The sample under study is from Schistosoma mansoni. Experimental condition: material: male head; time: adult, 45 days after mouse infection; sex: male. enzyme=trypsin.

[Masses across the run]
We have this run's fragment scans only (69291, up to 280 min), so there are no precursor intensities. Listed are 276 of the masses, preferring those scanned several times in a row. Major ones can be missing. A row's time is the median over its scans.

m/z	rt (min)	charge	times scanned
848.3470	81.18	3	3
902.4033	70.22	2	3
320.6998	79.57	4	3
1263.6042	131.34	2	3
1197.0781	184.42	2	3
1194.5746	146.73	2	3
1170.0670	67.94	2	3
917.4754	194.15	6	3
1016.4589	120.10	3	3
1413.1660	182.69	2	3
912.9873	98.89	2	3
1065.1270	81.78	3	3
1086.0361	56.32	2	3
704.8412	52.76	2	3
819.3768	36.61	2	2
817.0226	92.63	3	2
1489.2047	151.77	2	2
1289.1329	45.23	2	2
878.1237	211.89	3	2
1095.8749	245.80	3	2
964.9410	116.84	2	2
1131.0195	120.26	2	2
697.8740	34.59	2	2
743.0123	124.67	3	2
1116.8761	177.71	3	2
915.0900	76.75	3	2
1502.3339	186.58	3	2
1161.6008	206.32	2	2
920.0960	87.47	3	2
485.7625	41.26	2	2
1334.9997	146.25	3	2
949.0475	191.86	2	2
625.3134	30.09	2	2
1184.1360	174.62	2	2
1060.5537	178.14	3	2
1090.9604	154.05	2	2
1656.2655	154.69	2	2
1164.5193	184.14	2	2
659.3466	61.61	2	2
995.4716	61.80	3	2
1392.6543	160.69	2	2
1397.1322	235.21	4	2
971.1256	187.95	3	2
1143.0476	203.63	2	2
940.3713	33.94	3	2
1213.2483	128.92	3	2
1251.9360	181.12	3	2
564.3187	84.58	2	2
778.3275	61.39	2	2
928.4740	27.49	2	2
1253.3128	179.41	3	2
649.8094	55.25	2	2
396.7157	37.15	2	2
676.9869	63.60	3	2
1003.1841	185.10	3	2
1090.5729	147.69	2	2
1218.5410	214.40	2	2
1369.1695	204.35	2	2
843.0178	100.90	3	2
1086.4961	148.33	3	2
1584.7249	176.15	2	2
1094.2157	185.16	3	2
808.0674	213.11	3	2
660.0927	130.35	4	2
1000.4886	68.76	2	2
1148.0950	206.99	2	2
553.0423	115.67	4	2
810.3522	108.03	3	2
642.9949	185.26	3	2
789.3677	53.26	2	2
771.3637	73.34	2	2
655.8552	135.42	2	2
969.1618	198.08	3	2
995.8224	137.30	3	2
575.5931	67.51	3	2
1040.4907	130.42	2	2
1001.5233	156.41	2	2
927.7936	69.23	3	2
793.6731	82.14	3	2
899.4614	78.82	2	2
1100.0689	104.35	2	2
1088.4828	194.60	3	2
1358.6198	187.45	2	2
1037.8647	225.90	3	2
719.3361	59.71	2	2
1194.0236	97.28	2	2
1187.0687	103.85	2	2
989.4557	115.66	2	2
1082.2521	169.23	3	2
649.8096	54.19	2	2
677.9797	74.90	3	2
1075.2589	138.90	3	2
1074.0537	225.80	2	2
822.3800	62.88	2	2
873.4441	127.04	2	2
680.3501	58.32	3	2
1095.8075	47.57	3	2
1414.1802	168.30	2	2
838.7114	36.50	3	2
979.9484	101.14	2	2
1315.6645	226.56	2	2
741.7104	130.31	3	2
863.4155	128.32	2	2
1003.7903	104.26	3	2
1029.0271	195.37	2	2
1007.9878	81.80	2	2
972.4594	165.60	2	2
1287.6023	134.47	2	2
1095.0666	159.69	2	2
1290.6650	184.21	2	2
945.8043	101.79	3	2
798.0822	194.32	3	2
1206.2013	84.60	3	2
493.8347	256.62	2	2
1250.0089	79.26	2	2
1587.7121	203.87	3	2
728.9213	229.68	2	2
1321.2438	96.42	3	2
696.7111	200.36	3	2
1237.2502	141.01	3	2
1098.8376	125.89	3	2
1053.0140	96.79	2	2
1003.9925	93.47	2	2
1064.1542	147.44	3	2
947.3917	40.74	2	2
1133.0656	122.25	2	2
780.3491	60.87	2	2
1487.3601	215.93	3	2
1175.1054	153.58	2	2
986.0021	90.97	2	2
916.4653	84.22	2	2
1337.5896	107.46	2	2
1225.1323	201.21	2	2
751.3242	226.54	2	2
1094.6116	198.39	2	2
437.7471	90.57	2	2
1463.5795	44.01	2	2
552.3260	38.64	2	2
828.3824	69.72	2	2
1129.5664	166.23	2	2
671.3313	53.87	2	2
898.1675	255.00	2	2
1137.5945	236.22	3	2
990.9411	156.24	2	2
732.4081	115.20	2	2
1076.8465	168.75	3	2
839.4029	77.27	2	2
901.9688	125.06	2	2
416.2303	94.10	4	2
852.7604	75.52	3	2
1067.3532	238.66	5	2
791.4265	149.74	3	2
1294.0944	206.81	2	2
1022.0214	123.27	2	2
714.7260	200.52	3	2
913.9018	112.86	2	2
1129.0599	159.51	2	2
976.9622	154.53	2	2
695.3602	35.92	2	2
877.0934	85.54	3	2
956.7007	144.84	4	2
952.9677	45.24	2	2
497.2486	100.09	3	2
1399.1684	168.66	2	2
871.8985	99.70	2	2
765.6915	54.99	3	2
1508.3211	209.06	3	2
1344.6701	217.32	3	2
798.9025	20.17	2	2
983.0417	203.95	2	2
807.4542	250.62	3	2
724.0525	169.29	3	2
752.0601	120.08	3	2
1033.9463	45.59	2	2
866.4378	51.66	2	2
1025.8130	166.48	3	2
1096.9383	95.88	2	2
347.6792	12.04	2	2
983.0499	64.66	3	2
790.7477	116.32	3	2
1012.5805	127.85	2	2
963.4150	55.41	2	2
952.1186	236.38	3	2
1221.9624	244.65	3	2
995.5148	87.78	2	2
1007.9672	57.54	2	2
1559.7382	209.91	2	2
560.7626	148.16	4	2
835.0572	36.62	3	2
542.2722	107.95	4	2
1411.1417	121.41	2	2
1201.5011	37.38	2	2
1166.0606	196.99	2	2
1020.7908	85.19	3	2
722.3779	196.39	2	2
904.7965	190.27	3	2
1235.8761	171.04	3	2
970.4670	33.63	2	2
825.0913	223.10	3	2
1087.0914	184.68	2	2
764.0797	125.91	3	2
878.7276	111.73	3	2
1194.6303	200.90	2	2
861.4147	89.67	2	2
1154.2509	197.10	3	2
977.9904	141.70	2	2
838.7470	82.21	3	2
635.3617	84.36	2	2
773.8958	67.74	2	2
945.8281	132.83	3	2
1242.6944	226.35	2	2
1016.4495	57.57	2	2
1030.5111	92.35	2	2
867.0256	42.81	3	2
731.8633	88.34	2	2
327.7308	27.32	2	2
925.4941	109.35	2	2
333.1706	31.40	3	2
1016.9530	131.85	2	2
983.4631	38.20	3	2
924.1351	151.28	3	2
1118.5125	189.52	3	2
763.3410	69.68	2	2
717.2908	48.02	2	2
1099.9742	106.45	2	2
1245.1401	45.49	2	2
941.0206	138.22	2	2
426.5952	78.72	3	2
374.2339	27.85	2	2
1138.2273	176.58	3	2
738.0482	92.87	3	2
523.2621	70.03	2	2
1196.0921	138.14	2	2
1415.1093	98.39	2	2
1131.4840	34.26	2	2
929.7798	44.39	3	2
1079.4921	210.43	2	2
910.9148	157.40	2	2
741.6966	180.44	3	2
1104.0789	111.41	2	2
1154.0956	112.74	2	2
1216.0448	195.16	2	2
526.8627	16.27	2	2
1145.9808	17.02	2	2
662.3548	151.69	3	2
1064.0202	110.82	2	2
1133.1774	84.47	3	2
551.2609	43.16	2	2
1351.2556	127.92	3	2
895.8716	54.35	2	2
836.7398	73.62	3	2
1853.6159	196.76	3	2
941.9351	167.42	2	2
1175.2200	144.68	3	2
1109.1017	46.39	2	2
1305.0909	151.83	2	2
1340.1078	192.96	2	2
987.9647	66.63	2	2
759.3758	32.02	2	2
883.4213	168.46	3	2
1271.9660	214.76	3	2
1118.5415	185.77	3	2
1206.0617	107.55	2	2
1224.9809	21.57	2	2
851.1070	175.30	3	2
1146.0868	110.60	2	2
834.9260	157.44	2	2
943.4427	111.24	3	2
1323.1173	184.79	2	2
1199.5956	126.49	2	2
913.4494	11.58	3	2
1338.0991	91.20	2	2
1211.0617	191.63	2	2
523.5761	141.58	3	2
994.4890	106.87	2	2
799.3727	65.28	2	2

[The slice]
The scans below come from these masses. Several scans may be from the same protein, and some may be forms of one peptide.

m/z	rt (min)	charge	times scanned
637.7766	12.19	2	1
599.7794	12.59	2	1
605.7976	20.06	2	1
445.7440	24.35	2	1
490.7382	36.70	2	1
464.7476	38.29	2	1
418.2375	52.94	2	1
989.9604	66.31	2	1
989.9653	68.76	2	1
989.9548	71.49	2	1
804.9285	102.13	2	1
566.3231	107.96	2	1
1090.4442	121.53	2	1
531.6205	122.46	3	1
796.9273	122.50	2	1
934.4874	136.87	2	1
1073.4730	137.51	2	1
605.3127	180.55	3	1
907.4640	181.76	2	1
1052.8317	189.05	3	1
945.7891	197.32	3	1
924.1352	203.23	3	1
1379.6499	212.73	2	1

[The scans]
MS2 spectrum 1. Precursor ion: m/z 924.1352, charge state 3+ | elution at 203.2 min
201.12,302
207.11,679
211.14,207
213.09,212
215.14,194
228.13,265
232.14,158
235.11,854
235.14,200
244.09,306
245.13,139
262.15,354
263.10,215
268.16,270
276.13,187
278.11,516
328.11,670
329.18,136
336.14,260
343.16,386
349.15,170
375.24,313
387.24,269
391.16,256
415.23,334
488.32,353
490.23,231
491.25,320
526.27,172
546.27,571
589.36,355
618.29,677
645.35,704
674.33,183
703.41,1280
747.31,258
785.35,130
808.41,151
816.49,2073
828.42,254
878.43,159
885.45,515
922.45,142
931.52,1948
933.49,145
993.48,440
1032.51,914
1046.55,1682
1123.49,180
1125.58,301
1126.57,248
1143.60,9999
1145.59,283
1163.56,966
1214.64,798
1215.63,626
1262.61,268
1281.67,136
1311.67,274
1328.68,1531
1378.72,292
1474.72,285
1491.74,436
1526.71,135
Identified fragments:
- 232.14: y(2) +GR
- 1328.68: y(24)^2
- 244.09: b(2) +NE
- 391.16: b(3) +F
- 618.29: b(5) +NL
Possible sequences:
1. NEFNLESKSTIGVEFATKSVEIDGR	25%

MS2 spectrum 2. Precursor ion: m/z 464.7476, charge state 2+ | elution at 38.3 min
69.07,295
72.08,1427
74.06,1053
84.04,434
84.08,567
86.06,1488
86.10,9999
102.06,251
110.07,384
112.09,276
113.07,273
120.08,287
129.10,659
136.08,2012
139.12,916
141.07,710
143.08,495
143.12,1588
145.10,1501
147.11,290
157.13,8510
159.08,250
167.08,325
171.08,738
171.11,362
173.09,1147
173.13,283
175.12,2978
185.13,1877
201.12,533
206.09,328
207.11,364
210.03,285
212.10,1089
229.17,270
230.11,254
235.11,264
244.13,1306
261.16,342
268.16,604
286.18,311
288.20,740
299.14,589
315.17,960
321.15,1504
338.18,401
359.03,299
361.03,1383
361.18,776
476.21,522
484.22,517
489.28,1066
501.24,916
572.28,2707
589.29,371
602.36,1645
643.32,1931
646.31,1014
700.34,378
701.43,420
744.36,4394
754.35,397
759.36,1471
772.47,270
Identified fragments:
- 175.12: y(1) +R
- 338.18: y(2) +Y
- 501.24: y(3) +Y
- 572.28: y(4) +A
- 643.32: y(5) +A
- 744.36: y(6) +T
- 185.13: b(2) +AI
- 286.18: b(3) +T
- 321.15: y(2)-NH3
- 484.22: y(3)-NH3
- 268.16: b(3)-H2O
- 157.13: a(2)
- 143.08: internal-AA
- 145.10: internal-TA-CO
- 173.09: internal-TA
- 207.11: internal-AY-CO
- 235.11: internal-AY
- 244.13: internal-TAA
- 74.06: imm(T)
- 86.10: imm(L/I)
- 112.09: imm(R-NH3)
- 136.08: imm(Y)
Possible sequences:
1. AITAAYYR	99%

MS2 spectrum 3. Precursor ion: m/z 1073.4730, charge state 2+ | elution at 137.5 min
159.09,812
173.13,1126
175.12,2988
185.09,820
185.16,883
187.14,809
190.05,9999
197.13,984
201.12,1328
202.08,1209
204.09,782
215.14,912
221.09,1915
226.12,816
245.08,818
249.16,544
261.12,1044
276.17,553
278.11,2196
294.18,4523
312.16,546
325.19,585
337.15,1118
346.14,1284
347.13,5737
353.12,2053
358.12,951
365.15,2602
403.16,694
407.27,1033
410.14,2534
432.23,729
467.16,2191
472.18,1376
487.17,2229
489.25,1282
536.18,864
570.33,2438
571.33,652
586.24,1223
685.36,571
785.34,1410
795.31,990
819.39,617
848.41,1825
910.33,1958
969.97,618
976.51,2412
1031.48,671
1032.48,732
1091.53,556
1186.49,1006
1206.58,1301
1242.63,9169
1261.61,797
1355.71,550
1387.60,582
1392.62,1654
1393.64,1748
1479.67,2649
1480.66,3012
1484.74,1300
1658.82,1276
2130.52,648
Identified fragments:
- 294.18: y(2) +FK
- 407.27: y(3) +L
- 570.33: y(4) +Y
- 685.36: y(5) +D
- 848.41: y(6) +Y
- 976.51: y(7) +K
- 1091.53: y(8) +D
- 1206.58: y(9) +D
- 1392.62: y(11) +GE
- 1479.67: y(12) +S
- 190.05: b(1) +[+42.0106]-M[+15.9949]
- 353.12: b(2) +Y
- 410.14: b(3) +G
- 467.16: b(4) +G
- 276.17: y(2)-H2O
- 346.14: b(3)-CH4SO
- 403.16: b(4)-CH4SO
- 536.18: b(5)-H2O
- 202.08: internal-GGS
- 278.11: internal-YGG
- 365.15: internal-YGGS
- 1393.64: y(11) isotope
Possible sequences:
1. [+42.0106]-M[+15.9949]YGGSISGEDDKYDYLFK	99%

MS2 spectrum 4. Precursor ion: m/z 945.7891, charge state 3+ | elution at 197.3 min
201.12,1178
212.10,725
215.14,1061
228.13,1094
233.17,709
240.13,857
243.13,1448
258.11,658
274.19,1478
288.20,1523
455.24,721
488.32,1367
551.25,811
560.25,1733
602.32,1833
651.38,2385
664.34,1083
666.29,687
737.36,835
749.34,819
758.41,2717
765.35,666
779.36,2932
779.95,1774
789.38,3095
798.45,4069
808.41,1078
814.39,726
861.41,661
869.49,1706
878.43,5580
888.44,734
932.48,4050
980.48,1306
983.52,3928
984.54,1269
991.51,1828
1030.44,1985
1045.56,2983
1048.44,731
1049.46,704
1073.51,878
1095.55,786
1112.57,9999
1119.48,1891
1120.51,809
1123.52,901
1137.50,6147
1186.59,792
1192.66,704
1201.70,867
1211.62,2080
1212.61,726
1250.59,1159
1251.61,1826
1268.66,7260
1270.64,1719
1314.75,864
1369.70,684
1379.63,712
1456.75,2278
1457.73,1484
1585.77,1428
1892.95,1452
Identified fragments:
- 288.20: y(2) +LR
- 488.32: y(4) +SI
- 651.38: y(5) +Y
- 798.45: y(6) +F
- 869.49: y(7) +A
- 983.52: y(8) +N
- 1112.57: y(9) +E
- 1211.62: y(10) +V
- 1268.66: y(11) +G
- 1369.70: y(12) +T
- 1456.75: y(13) +S
- 1585.77: y(14) +E
- 455.24: b(4)
- 602.32: b(5) +F
- 749.34: b(6) +M[+15.9949]
- 1137.50: b(10)
- 1250.59: b(11) +L
- 1379.63: b(12) +E
- 1095.55: y(9)-NH3
- 814.39: b(7)-CH4SO
- 1048.44: b(9)-H2O
- 1073.51: b(10)-CH4SO
- 1119.48: b(10)-H2O
- 560.25: b(10)-H2O^2
- 1186.59: b(11)-CH4SO
- 201.12: internal-SI
- 215.14: internal-LE-CO
- 243.13: internal-LE
Possible sequences:
1. HGLFFM[+15.9949]ETSALESTGVENAFYSILR	99%

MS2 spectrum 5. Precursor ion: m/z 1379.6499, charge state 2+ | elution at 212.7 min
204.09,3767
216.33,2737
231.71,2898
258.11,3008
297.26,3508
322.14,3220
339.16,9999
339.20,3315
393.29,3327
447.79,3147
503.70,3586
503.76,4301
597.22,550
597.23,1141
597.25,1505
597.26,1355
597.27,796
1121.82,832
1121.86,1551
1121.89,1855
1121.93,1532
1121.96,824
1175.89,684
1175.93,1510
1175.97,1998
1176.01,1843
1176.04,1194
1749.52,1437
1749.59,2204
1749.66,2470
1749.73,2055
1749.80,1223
Identified fragments: nothing assigned
Possible sequences: unknown

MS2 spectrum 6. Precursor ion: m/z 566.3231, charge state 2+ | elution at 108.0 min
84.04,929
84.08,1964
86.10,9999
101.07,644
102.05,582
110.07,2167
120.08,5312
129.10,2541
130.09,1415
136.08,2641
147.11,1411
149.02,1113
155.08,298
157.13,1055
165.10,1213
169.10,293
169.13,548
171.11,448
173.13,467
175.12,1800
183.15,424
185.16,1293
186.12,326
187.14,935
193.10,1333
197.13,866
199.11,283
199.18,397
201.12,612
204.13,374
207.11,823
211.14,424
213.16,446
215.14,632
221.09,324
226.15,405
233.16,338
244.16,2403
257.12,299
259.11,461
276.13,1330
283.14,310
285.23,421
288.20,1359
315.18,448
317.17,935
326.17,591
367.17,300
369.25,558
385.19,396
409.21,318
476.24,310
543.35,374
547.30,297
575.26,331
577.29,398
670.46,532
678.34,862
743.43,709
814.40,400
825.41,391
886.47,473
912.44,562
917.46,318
Identified fragments:
- 147.11: y(1) +K
- 204.13: y(2) +G
- 547.30: y(5) +ETL
- 743.43: y(7) +PV
- 276.13: b(2) +FQ
- 129.10: y(1)-H2O
- 130.09: y(1)-NH3
- 186.12: y(2)-H2O
- 315.18: y(6)-NH3^2
- 259.11: b(2)-NH3
- 326.17: internal-PVE
- 84.04: imm(E-H2O)
- 84.08: imm(K-NH3)
- 86.10: imm(L/I)
- 101.07: imm(Q)
- 102.05: imm(E)
- 120.08: imm(F)
Possible sequences:
1. FQLPVETLGK	99%

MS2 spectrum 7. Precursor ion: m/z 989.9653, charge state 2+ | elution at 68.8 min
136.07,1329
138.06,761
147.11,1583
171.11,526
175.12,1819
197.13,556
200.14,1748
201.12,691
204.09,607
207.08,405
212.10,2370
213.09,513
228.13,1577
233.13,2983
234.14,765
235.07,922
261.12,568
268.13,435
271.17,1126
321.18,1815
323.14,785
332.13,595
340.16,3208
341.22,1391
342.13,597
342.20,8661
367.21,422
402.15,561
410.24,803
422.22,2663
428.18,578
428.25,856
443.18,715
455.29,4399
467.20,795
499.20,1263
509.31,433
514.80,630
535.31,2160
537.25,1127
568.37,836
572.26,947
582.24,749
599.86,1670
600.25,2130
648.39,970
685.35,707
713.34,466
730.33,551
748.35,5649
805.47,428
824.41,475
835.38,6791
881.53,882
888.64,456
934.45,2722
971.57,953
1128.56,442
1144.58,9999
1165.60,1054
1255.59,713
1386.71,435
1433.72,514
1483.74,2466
Identified fragments:
- 147.11: y(1) +K
- 234.14: y(2) +S
- 321.18: y(3) +S
- 537.25: y(5) +TD
- 748.35: y(7) +PN
- 835.38: y(8) +S
- 934.45: y(9) +V
- 1144.58: y(11) +PI
- 1483.74: y(14) +PNQ
- 235.07: b(2) +M[+15.9949]S
- 332.13: b(3) +P
- 730.33: y(7)-H2O
- 268.13: b(3)-CH4SO
- 207.08: a(2)
- 340.16: internal-PNQ
- 428.18: internal-PNTD
- 136.07: imm(Y)
Possible sequences:
1. M[+15.9949]SPYPNQPIVSPNTDSSK as its M+1 isotope	85%

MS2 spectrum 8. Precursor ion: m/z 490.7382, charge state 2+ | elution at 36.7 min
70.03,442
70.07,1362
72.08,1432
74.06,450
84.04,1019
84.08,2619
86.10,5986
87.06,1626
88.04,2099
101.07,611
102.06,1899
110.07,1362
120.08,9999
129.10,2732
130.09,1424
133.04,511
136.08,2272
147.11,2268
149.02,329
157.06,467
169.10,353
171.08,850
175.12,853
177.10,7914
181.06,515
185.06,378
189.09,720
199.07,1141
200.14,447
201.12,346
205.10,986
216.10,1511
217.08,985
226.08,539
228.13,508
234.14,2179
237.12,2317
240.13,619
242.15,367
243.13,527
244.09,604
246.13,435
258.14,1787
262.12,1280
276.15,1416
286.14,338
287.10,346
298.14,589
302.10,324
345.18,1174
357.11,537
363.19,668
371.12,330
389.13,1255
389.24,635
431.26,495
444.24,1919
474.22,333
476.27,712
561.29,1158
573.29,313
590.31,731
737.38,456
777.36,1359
Identified fragments:
- 147.11: y(1) +K
- 234.14: y(2) +S
- 363.19: y(3) +E
- 476.27: y(4) +L
- 590.31: y(5) +N
- 737.38: y(6) +F
- 244.09: b(2) +NE
- 129.10: y(1)-H2O
- 130.09: y(1)-NH3
- 345.18: y(3)-H2O
- 573.29: y(5)-NH3
- 226.08: b(2)-H2O
- 87.06: a(1)
- 216.10: a(2)
- 84.04: imm(E-H2O)
- 84.08: imm(K-NH3)
- 86.10: imm(L/I)
- 102.06: imm(E)
- 120.08: imm(F)
Possible sequences:
1. NEFNLESK	99%

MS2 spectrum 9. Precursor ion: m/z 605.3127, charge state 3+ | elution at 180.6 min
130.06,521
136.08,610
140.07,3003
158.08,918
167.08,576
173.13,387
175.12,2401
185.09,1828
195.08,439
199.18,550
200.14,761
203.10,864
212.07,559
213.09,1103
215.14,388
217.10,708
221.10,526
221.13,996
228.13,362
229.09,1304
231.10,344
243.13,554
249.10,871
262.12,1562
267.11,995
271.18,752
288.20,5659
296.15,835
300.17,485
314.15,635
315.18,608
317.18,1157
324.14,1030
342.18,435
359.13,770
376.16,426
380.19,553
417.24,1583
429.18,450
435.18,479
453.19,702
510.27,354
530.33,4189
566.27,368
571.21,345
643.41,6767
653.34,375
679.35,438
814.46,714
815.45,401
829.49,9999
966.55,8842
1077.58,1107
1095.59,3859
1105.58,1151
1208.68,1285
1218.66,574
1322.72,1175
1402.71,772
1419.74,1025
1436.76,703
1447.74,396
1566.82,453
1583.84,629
Identified fragments:
- 175.12: y(1) +R
- 288.20: y(2) +L
- 417.24: y(3) +E
- 530.33: y(4) +L
- 643.41: y(5) +L
- 829.49: y(6) +W
- 966.55: y(7) +H
- 1095.59: y(8) +E
- 1208.68: y(9) +L
- 1322.72: y(10) +N
- 1436.76: y(11) +N
- 1583.84: y(12) +F
- 231.10: b(2) +ET
- 271.18: y(2)-NH3
- 1077.58: y(8)-H2O
- 653.34: y(10)-NH3^2
- 1419.74: y(11)-NH3
- 1566.82: y(12)-NH3
- 213.09: b(2)-H2O
- 203.10: a(2)
- 200.14: internal-NL-CO
- 215.14: internal-LE-CO
- 228.13: internal-NL
- 229.09: internal-NN
- 243.13: internal-LE
- 249.10: internal-EH-H2O
- 262.12: internal-FN
- 267.11: internal-EH
- 296.15: internal-HW-CO
- 300.17: internal-WL
- 324.14: internal-HW
- 342.18: internal-NNL
- 376.16: internal-FNN
- 380.19: internal-LEH
- 435.18: internal-EHW-H2O
- 453.19: internal-EHW
- 566.27: internal-LEHW
Possible sequences:
1. ETFNNLEHWLLELR	99%

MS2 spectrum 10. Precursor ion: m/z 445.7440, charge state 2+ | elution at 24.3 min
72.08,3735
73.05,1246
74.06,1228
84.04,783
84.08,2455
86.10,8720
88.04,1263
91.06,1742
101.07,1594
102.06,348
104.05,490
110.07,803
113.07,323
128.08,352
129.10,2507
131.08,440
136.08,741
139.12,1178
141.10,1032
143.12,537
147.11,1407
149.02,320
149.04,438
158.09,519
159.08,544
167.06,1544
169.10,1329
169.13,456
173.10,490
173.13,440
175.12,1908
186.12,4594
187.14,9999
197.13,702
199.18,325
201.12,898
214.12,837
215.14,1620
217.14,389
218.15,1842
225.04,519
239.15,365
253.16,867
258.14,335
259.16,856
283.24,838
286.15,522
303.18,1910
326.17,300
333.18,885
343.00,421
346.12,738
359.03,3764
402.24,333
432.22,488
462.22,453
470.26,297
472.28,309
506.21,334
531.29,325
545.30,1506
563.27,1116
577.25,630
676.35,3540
Identified fragments:
- 147.11: y(1) +K
- 218.15: y(2) +A
- 333.18: y(3) +D
- 462.22: y(4) +E
- 563.27: y(5) +T
- 676.35: y(6) +L
- 215.14: b(2) +TI
- 129.10: y(1)-H2O
- 201.12: y(2)-NH3
- 197.13: b(2)-H2O
- 74.06: a(1)
- 187.14: a(2)
- 346.12: internal-TED
- 84.04: imm(E-H2O)
- 84.08: imm(K-NH3)
- 86.10: imm(L/I)
- 88.04: imm(D)
- 102.06: imm(E)
Possible sequences:
1. TILTEDAK	99%

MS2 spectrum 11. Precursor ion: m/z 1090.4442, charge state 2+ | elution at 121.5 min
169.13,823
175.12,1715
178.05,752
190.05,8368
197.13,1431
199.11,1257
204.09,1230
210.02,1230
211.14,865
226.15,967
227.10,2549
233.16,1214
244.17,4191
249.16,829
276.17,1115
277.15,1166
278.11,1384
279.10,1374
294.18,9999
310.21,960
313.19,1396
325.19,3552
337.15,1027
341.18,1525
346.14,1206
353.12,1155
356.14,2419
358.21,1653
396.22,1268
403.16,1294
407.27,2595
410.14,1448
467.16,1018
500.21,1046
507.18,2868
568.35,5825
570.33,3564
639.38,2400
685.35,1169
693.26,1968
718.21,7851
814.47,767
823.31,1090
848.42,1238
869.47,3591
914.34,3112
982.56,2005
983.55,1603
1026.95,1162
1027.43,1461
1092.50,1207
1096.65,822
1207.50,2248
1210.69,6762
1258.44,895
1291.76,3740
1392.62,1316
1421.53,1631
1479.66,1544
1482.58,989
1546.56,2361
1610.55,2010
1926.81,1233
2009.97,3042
Identified fragments:
- 294.18: y(2) +FK
- 407.27: y(3) +L
- 570.33: y(4) +Y
- 685.35: y(5) +D
- 848.42: y(6) +Y
- 1092.50: y(8) +DE
- 1207.50: y(9) +D
- 1392.62: y(11) +GK
- 1479.66: y(12) +S
- 190.05: b(1) +[+42.0106]-M[+15.9949]
- 353.12: b(2) +Y
- 410.14: b(3) +G
- 467.16: b(4) +G
- 1610.55: b(14)
- 276.17: y(2)-H2O
- 277.15: y(2)-NH3
- 346.14: b(3)-CH4SO
- 403.16: b(4)-CH4SO
- 1546.56: b(14)-CH4SO
- 278.11: internal-YGG
Possible sequences:
1. [+42.0106]-M[+15.9949]YGGSM[+15.9949]SGKDDEYDYLFK	99%

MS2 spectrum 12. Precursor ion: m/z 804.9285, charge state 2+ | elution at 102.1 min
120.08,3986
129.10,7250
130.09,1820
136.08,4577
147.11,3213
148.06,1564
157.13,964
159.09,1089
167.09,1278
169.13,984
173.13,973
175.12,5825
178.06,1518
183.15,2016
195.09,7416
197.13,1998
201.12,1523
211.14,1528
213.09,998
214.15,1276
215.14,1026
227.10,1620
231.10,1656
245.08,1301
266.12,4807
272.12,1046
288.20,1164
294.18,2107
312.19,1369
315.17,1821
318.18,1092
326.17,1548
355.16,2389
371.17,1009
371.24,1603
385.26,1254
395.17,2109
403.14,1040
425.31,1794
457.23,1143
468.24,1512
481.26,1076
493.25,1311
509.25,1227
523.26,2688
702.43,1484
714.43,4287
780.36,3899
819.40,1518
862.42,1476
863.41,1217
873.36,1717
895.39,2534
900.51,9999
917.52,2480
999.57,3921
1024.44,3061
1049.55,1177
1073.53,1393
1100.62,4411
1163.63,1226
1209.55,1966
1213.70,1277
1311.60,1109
Identified fragments:
- 147.11: y(1) +K
- 318.18: y(3) +GN
- 195.09: b(2) +GH
- 266.12: b(3) +A
- 395.17: b(4) +E
- 819.40: b(8)
- 129.10: y(1)-H2O
- 130.09: y(1)-NH3
- 167.09: a(2)
Possible sequences:
1. GHAEPDIVIM[+15.9949]LVGNK	90%

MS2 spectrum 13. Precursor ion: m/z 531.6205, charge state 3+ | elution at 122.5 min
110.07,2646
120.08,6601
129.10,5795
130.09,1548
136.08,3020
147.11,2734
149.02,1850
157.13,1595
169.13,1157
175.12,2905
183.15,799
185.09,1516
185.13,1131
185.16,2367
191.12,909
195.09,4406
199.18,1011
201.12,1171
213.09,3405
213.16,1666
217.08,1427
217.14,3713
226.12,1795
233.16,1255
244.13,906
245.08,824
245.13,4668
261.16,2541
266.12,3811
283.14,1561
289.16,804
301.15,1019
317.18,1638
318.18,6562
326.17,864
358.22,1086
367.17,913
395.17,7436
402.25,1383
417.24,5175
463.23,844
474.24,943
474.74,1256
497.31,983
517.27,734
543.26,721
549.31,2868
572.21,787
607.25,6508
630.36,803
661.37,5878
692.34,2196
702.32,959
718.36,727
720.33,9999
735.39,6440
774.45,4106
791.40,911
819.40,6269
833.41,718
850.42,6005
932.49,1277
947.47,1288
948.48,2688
Relative to scan 12, the neutral mass is about 16.00 Da lighter. Recurring here: that scan's b(2), b(3), b(4), b(8), y(1) and y(3).
Identified fragments:
- 147.11: y(1) +K
- 261.16: y(2) +N
- 318.18: y(3) +G
- 417.24: y(4) +V
- 661.37: y(6) +ML
- 774.45: y(7) +I
- 195.09: b(2) +GH
- 266.12: b(3) +A
- 395.17: b(4) +E
- 607.25: b(6) +PD
- 720.33: b(7) +I
- 819.40: b(8) +V
- 932.49: b(9) +I
- 129.10: y(1)-H2O
- 130.09: y(1)-NH3
- 244.13: y(2)-NH3
- 301.15: y(3)-NH3
- 702.32: b(7)-H2O
- 367.17: a(4)
- 692.34: a(7)
- 791.40: a(8)
- 185.09: internal-PD-CO
- 185.16: internal-IV-CO
- 213.09: internal-PD
- 213.16: internal-IV
- 217.14: internal-IM-CO
- 245.13: internal-IM
- 326.17: internal-PDI
- 358.22: internal-IML
- 110.07: imm(H)
Possible sequences:
1. GHAEPDIVIMLVGNK	99%

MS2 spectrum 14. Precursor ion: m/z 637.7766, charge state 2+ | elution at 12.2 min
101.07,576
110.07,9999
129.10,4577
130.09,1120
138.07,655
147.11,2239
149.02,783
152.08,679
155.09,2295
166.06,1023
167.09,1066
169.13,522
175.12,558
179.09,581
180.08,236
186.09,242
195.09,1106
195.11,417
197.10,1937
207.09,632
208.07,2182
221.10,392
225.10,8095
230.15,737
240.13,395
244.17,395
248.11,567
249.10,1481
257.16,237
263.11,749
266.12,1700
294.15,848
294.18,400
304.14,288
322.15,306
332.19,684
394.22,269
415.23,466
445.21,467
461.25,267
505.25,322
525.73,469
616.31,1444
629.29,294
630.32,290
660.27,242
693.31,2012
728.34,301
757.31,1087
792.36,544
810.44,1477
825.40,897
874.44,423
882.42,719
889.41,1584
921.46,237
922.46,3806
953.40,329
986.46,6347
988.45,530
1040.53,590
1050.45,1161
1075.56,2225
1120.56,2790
Identified fragments:
- 147.11: y(1) +K
- 294.15: y(2) +M[+15.9949]
- 953.40: y(8)
- 1050.45: y(9) +P
- 525.73: y(9)^2
- 225.10: b(2) +SH
- 322.15: b(3) +P
- 129.10: y(1)-H2O
- 130.09: y(1)-NH3
- 230.15: y(2)-CH4SO
- 792.36: y(7)-CH4SO
- 889.41: y(8)-CH4SO
- 986.46: y(9)-CH4SO
- 207.09: b(2)-H2O
- 304.14: b(3)-H2O
- 197.10: a(2)
- 294.18: internal-PPV
- 110.07: imm(H)
Possible sequences:
1. SHPPVSNM[+15.9949]DM[+15.9949]K	90%

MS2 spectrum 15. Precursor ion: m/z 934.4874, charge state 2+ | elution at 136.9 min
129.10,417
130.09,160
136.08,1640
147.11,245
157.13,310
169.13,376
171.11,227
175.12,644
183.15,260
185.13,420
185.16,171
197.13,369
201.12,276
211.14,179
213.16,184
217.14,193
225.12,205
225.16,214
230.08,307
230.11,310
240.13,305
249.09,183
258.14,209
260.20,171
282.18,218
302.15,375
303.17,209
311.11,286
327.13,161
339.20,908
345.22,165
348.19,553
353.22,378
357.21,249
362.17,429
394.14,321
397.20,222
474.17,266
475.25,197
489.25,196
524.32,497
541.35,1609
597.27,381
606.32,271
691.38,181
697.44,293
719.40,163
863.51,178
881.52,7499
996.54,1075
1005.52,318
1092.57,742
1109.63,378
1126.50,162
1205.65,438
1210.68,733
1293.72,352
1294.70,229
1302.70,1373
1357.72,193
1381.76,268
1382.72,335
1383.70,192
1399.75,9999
Identified fragments:
- 175.12: y(1) +R
- 345.22: y(3) +GL
- 541.35: y(5) +PV
- 697.44: y(7) +GV
- 881.52: y(9) +PS
- 996.54: y(10) +D
- 1109.63: y(11) +L
- 1210.68: y(12) +T
- 1357.72: y(13) +M[+15.9949]
- 185.13: b(2) +AI
- 348.19: b(3) +Y
- 524.32: y(5)-NH3
- 863.51: y(9)-H2O
- 1293.72: y(13)-CH4SO
- 157.13: a(2)
- 353.22: internal-GVPV
- 474.17: internal-YYM[+15.9949]
- 136.08: imm(Y)
Possible sequences:
1. AIYYM[+15.9949]TLDPSGVPVGLR	99%

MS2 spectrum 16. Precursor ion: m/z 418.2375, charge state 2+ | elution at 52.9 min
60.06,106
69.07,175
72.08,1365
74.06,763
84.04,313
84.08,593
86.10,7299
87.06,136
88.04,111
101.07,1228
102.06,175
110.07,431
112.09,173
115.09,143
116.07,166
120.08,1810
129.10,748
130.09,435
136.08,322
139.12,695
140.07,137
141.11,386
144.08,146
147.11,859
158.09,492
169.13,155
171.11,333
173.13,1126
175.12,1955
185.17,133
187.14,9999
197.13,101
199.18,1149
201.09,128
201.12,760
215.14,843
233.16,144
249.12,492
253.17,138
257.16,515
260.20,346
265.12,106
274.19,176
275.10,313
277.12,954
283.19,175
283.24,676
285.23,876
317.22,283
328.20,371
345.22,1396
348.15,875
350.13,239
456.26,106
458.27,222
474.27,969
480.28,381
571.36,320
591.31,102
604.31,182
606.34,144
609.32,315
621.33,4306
Identified fragments:
- 175.12: y(1) +R
- 274.19: y(2) +V
- 345.22: y(3) +A
- 474.27: y(4) +E
- 621.33: y(5) +F
- 215.14: b(2) +TI
- 158.09: y(1)-NH3
- 257.16: y(2)-NH3
- 328.20: y(3)-NH3
- 456.26: y(4)-H2O
- 604.31: y(5)-NH3
- 197.13: b(2)-H2O
- 74.06: a(1)
- 187.14: a(2)
- 171.11: internal-AV
- 201.09: internal-EA
- 249.12: internal-FE-CO
- 277.12: internal-FE
- 348.15: internal-FEA
- 72.08: imm(V)
- 84.04: imm(E-H2O)
- 86.10: imm(L/I)
- 102.06: imm(E)
- 112.09: imm(R-NH3)
- 120.08: imm(F)
Possible sequences:
1. TIFEAVR	99%

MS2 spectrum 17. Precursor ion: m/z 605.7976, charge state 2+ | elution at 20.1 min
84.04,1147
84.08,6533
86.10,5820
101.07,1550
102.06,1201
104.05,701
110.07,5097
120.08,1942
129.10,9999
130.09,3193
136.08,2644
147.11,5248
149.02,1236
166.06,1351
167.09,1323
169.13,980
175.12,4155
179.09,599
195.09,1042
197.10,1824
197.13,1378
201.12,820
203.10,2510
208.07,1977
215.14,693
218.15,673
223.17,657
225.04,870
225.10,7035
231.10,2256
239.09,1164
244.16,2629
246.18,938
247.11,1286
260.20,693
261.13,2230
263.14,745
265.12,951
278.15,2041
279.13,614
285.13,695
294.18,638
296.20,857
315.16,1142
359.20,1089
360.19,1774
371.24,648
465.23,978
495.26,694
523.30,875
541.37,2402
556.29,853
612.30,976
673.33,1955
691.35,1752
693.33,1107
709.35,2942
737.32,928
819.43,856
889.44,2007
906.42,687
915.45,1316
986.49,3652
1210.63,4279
Identified fragments:
- 147.11: y(1) +K
- 278.15: y(2) +M
- 693.33: y(6)
- 889.44: y(8) +PV
- 986.49: y(9) +P
- 225.10: b(2) +SH
- 129.10: y(1)-H2O
- 130.09: y(1)-NH3
- 261.13: y(2)-NH3
- 197.10: a(2)
- 294.18: internal-PPV
- 495.26: internal-PPVSN
- 612.30: internal-PVSNVD
- 84.08: imm(K-NH3)
- 104.05: imm(M)
- 110.07: imm(H)
Possible sequences:
1. SHPPVSNVDMK	99%

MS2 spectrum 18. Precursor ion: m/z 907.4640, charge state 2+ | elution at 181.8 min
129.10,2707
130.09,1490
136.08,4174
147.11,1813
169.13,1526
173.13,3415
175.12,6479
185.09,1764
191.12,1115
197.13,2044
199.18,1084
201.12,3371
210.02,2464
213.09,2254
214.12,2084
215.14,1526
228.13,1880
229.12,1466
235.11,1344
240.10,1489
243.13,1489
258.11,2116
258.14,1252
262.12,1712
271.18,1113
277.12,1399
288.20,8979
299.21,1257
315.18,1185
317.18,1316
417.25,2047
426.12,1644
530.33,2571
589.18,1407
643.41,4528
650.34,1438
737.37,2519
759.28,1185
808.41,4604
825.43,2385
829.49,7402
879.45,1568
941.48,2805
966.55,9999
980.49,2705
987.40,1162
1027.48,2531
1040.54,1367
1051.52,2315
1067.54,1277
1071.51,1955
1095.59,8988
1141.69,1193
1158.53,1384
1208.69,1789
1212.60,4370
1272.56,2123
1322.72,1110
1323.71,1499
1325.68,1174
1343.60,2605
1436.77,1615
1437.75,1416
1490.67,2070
Same neutral mass as scan 9, at another charge. The peaks in common include scan 9's y(3), y(4), y(5), y(6), y(7), y(8), y(10) and y(11).
Identified fragments:
- 175.12: y(1) +R
- 288.20: y(2) +L
- 417.25: y(3) +E
- 530.33: y(4) +L
- 643.41: y(5) +L
- 829.49: y(6) +W
- 966.55: y(7) +H
- 1095.59: y(8) +E
- 1322.72: y(10) +NL
- 1436.77: y(11) +N
- 271.18: y(2)-NH3
- 213.09: b(2)-H2O
Possible sequences:
1. ETFNNLEHWLLELR	99%

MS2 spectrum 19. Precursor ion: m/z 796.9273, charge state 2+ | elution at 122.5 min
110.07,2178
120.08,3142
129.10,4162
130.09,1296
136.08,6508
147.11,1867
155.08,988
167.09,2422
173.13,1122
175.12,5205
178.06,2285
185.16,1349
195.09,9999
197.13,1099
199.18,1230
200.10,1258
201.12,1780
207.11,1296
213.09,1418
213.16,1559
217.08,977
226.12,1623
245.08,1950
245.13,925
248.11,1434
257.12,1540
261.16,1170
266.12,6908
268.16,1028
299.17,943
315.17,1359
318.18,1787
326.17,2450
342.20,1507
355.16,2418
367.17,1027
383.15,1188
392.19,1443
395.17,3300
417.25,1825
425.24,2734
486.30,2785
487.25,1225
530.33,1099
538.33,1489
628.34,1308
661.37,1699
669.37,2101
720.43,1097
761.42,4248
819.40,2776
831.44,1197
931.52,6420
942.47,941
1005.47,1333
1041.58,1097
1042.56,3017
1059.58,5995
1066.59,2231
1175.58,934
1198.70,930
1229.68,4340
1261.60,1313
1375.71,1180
Same neutral mass as scan 13, at another charge and at about the same time. The peaks in common include scan 13's b(3), b(4), b(8), y(1), y(2), y(3), y(4) and y(6).
Identified fragments:
- 147.11: y(1) +K
- 261.16: y(2) +N
- 318.18: y(3) +G
- 417.25: y(4) +V
- 530.33: y(5) +L
- 661.37: y(6) +M
- 195.09: b(2) +GH
- 266.12: b(3) +A
- 395.17: b(4) +E
- 819.40: b(8)
- 129.10: y(1)-H2O
- 130.09: y(1)-NH3
- 248.11: b(3)-H2O
- 167.09: a(2)
- 367.17: a(4)
- 326.17: internal-PDI
- 425.24: internal-PDIV
- 538.33: internal-PDIVI
- 669.37: internal-PDIVIM
- 110.07: imm(H)
Possible sequences:
1. GHAEPDIVIMLVGNK	99%

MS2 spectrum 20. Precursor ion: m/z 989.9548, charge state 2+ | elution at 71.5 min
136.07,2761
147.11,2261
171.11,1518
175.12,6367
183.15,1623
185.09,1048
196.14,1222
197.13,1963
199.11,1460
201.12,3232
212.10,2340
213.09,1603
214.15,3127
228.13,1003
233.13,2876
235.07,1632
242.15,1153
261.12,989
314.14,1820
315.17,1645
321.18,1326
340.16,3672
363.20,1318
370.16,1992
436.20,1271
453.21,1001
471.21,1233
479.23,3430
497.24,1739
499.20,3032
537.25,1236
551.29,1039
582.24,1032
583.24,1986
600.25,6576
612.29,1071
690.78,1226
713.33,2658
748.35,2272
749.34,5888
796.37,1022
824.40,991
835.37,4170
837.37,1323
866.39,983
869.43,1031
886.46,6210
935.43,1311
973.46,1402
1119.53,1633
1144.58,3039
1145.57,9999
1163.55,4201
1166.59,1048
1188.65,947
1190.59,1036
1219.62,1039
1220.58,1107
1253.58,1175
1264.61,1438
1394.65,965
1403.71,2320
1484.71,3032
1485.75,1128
Identified fragments:
- 147.11: y(1) +K
- 321.18: y(3) +SS
- 436.20: y(4) +D
- 537.25: y(5) +T
- 749.34: y(7) +PN[+0.9840]
- 935.43: y(9) +VS
- 1145.57: y(11) +PI
- 1484.71: y(14) +PNQ
- 824.40: y(15)^2 +Y
- 235.07: b(2) +M[+15.9949]S
- 1166.59: b(11)-CH4SO
- 314.14: internal-PN[+0.9840]T
- 340.16: internal-PNQ
- 136.07: imm(Y)
Possible sequences:
1. M[+15.9949]SPYPNQPIVSPN[+0.9840]TDSSK	50%

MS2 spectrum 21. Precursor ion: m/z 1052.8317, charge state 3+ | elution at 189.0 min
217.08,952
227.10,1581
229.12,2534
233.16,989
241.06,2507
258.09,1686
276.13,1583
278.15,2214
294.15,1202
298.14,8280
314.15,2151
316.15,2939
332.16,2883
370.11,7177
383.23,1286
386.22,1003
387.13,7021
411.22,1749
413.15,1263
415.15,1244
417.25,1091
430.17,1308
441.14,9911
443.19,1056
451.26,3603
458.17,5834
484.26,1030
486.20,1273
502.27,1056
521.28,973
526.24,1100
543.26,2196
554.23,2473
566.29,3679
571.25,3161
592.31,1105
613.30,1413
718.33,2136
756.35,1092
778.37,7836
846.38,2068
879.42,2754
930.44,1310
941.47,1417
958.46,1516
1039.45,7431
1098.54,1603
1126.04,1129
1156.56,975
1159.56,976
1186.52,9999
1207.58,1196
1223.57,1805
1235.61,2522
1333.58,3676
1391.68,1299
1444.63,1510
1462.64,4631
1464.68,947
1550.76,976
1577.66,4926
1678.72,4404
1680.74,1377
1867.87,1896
Identified fragments: nothing assigned
Possible sequences: no reliable match

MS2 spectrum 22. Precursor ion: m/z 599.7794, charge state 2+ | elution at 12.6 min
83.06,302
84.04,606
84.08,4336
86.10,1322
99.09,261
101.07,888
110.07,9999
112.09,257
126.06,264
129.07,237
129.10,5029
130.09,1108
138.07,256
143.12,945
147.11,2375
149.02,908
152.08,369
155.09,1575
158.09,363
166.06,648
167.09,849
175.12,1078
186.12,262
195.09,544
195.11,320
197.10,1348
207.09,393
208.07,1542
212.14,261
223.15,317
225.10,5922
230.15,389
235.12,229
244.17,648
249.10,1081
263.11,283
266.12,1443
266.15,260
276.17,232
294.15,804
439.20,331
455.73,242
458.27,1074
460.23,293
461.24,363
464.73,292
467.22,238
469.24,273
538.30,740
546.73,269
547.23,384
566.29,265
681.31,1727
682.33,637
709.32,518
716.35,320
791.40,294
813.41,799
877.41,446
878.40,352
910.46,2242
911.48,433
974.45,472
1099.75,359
Identified fragments:
- 147.11: y(1) +K
- 294.15: y(2) +M[+15.9949]
- 709.32: y(6)
- 877.41: y(8) +PA
- 439.20: y(8)^2
- 225.10: b(2) +SH
- 129.10: y(1)-H2O
- 130.09: y(1)-NH3
- 230.15: y(2)-CH4SO
- 716.35: y(7)-CH4SO
- 813.41: y(8)-CH4SO
- 910.46: y(9)-CH4SO
- 207.09: b(2)-H2O
- 197.10: a(2)
- 266.15: internal-PPA
- 467.22: internal-PPASN
- 566.29: internal-PPASNV
- 84.08: imm(K-NH3)
- 110.07: imm(H)
Possible sequences:
1. SHPPASNVDM[+15.9949]K	99%

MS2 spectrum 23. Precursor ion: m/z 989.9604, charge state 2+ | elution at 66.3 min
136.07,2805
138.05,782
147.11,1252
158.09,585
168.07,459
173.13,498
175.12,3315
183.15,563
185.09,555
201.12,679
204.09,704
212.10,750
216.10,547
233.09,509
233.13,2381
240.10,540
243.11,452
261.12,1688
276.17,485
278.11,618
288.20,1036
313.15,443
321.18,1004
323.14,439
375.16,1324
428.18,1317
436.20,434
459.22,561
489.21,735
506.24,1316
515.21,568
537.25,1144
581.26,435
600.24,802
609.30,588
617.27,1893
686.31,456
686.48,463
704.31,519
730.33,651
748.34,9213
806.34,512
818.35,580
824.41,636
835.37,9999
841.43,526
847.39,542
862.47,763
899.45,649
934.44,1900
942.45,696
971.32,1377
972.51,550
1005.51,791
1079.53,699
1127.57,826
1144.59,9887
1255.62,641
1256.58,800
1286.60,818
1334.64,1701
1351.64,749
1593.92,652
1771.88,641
Identified fragments:
- 147.11: y(1) +K
- 321.18: y(3) +SS
- 436.20: y(4) +D
- 537.25: y(5) +T
- 748.34: y(7) +PN
- 835.37: y(8) +S
- 934.44: y(9) +V
- 1144.59: y(11) +PI
- 818.35: y(8)-NH3
- 1255.62: y(12)-NH3
- 185.09: internal-SP
- 212.10: internal-PN
- 216.10: internal-NT
- 233.13: internal-PY-CO
- 243.11: internal-NQ
- 261.12: internal-PY
- 278.11: internal-YN
- 375.16: internal-PYN
- 428.18: internal-PNTD
- 489.21: internal-PYNN
- 515.21: internal-PNTDS
- 617.27: internal-PYNNQ
- 136.07: imm(Y)
Possible sequences:
1. MSPYNNQPIVSPNTDSSK	90%

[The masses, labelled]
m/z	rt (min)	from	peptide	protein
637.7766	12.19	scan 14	SHPPVSNM[+15.9949]DM[+15.9949]K	a variant or close relative of Ras-related protein Rab-25 (A0AA82N7T2)
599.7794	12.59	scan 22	SHPPASNVDM[+15.9949]K	Ras-related protein Rab-25 (A0AA82N7T2)
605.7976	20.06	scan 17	SHPPVSNVDMK	a variant or close relative of Ras-related protein Rab-25 (A0AA82N7T2)
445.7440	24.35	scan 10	TILTEDAK	Ras-related protein Rab-25 (A0AA82N7T2)
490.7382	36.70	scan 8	NEFNLESK	Ras-related protein Rab-25 (A0AA82N7T2)
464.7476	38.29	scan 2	AITAAYYR	Ras-related protein Rab-25 (A0AA82N7T2)
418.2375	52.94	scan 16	TIFEAVR	Ras-related protein Rab-25 (A0AA82N7T2)
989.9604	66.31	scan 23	MSPYNNQPIVSPNTDSSK	a variant or close relative of Ras-related protein Rab-25 (A0AA82N7T2)
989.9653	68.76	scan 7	M[+15.9949]SPYPNQPIVSPNTDSSK as its M+1 isotope	Ras-related protein Rab-25 (A0AA82N7T2)
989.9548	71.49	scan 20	M[+15.9949]SPYPNQPIVSPN[+0.9840]TDSSK (only a guess)	Ras-related protein Rab-25 (A0AA82N7T2), if the peptide is right
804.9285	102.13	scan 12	GHAEPDIVIM[+15.9949]LVGNK	Ras-related protein Rab-25 (A0AA82N7T2)
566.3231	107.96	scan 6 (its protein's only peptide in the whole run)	FQLPVETLGK	Epidermal growth factor receptor substrate 15-like 1 (A0A3Q0KST7) (rests on one peptide)
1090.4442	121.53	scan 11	[+42.0106]-M[+15.9949]YGGSM[+15.9949]SGKDDEYDYLFK	a variant or close relative of Ras-related protein Rab-25 (A0AA82N7T2)
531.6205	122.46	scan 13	GHAEPDIVIMLVGNK	Ras-related protein Rab-25 (A0AA82N7T2)
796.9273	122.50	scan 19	GHAEPDIVIMLVGNK	Ras-related protein Rab-25 (A0AA82N7T2)
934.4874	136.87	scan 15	AIYYM[+15.9949]TLDPSGVPVGLR	Twik family of potassium channels-related (A0A5K4EC53)
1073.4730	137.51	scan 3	[+42.0106]-M[+15.9949]YGGSISGEDDKYDYLFK	Ras-related protein Rab-25 (A0AA82N7T2)
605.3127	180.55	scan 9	ETFNNLEHWLLELR	Ras-related protein Rab-25 (A0AA82N7T2)
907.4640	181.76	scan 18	ETFNNLEHWLLELR	Ras-related protein Rab-25 (A0AA82N7T2)
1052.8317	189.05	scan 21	not assigned	-
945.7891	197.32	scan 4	HGLFFM[+15.9949]ETSALESTGVENAFYSILR	Ras-related protein Rab-25 (A0AA82N7T2)
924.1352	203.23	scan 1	NEFNLESKSTIGVEFATKSVEIDGR (only a guess)	Ras-related protein Rab-25 (A0AA82N7T2), if the peptide is right
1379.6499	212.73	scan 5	not assigned	-

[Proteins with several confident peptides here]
- Scans 2, 3, 4, 7, 8, 9, 10, 11, 12, 13, 14, 16, 17, 18, 19, 22 and 23: 14 peptides of Ras-related protein Rab-25 (A0AA82N7T2) or of its close relatives. Scans 1 and 20 may belong here too.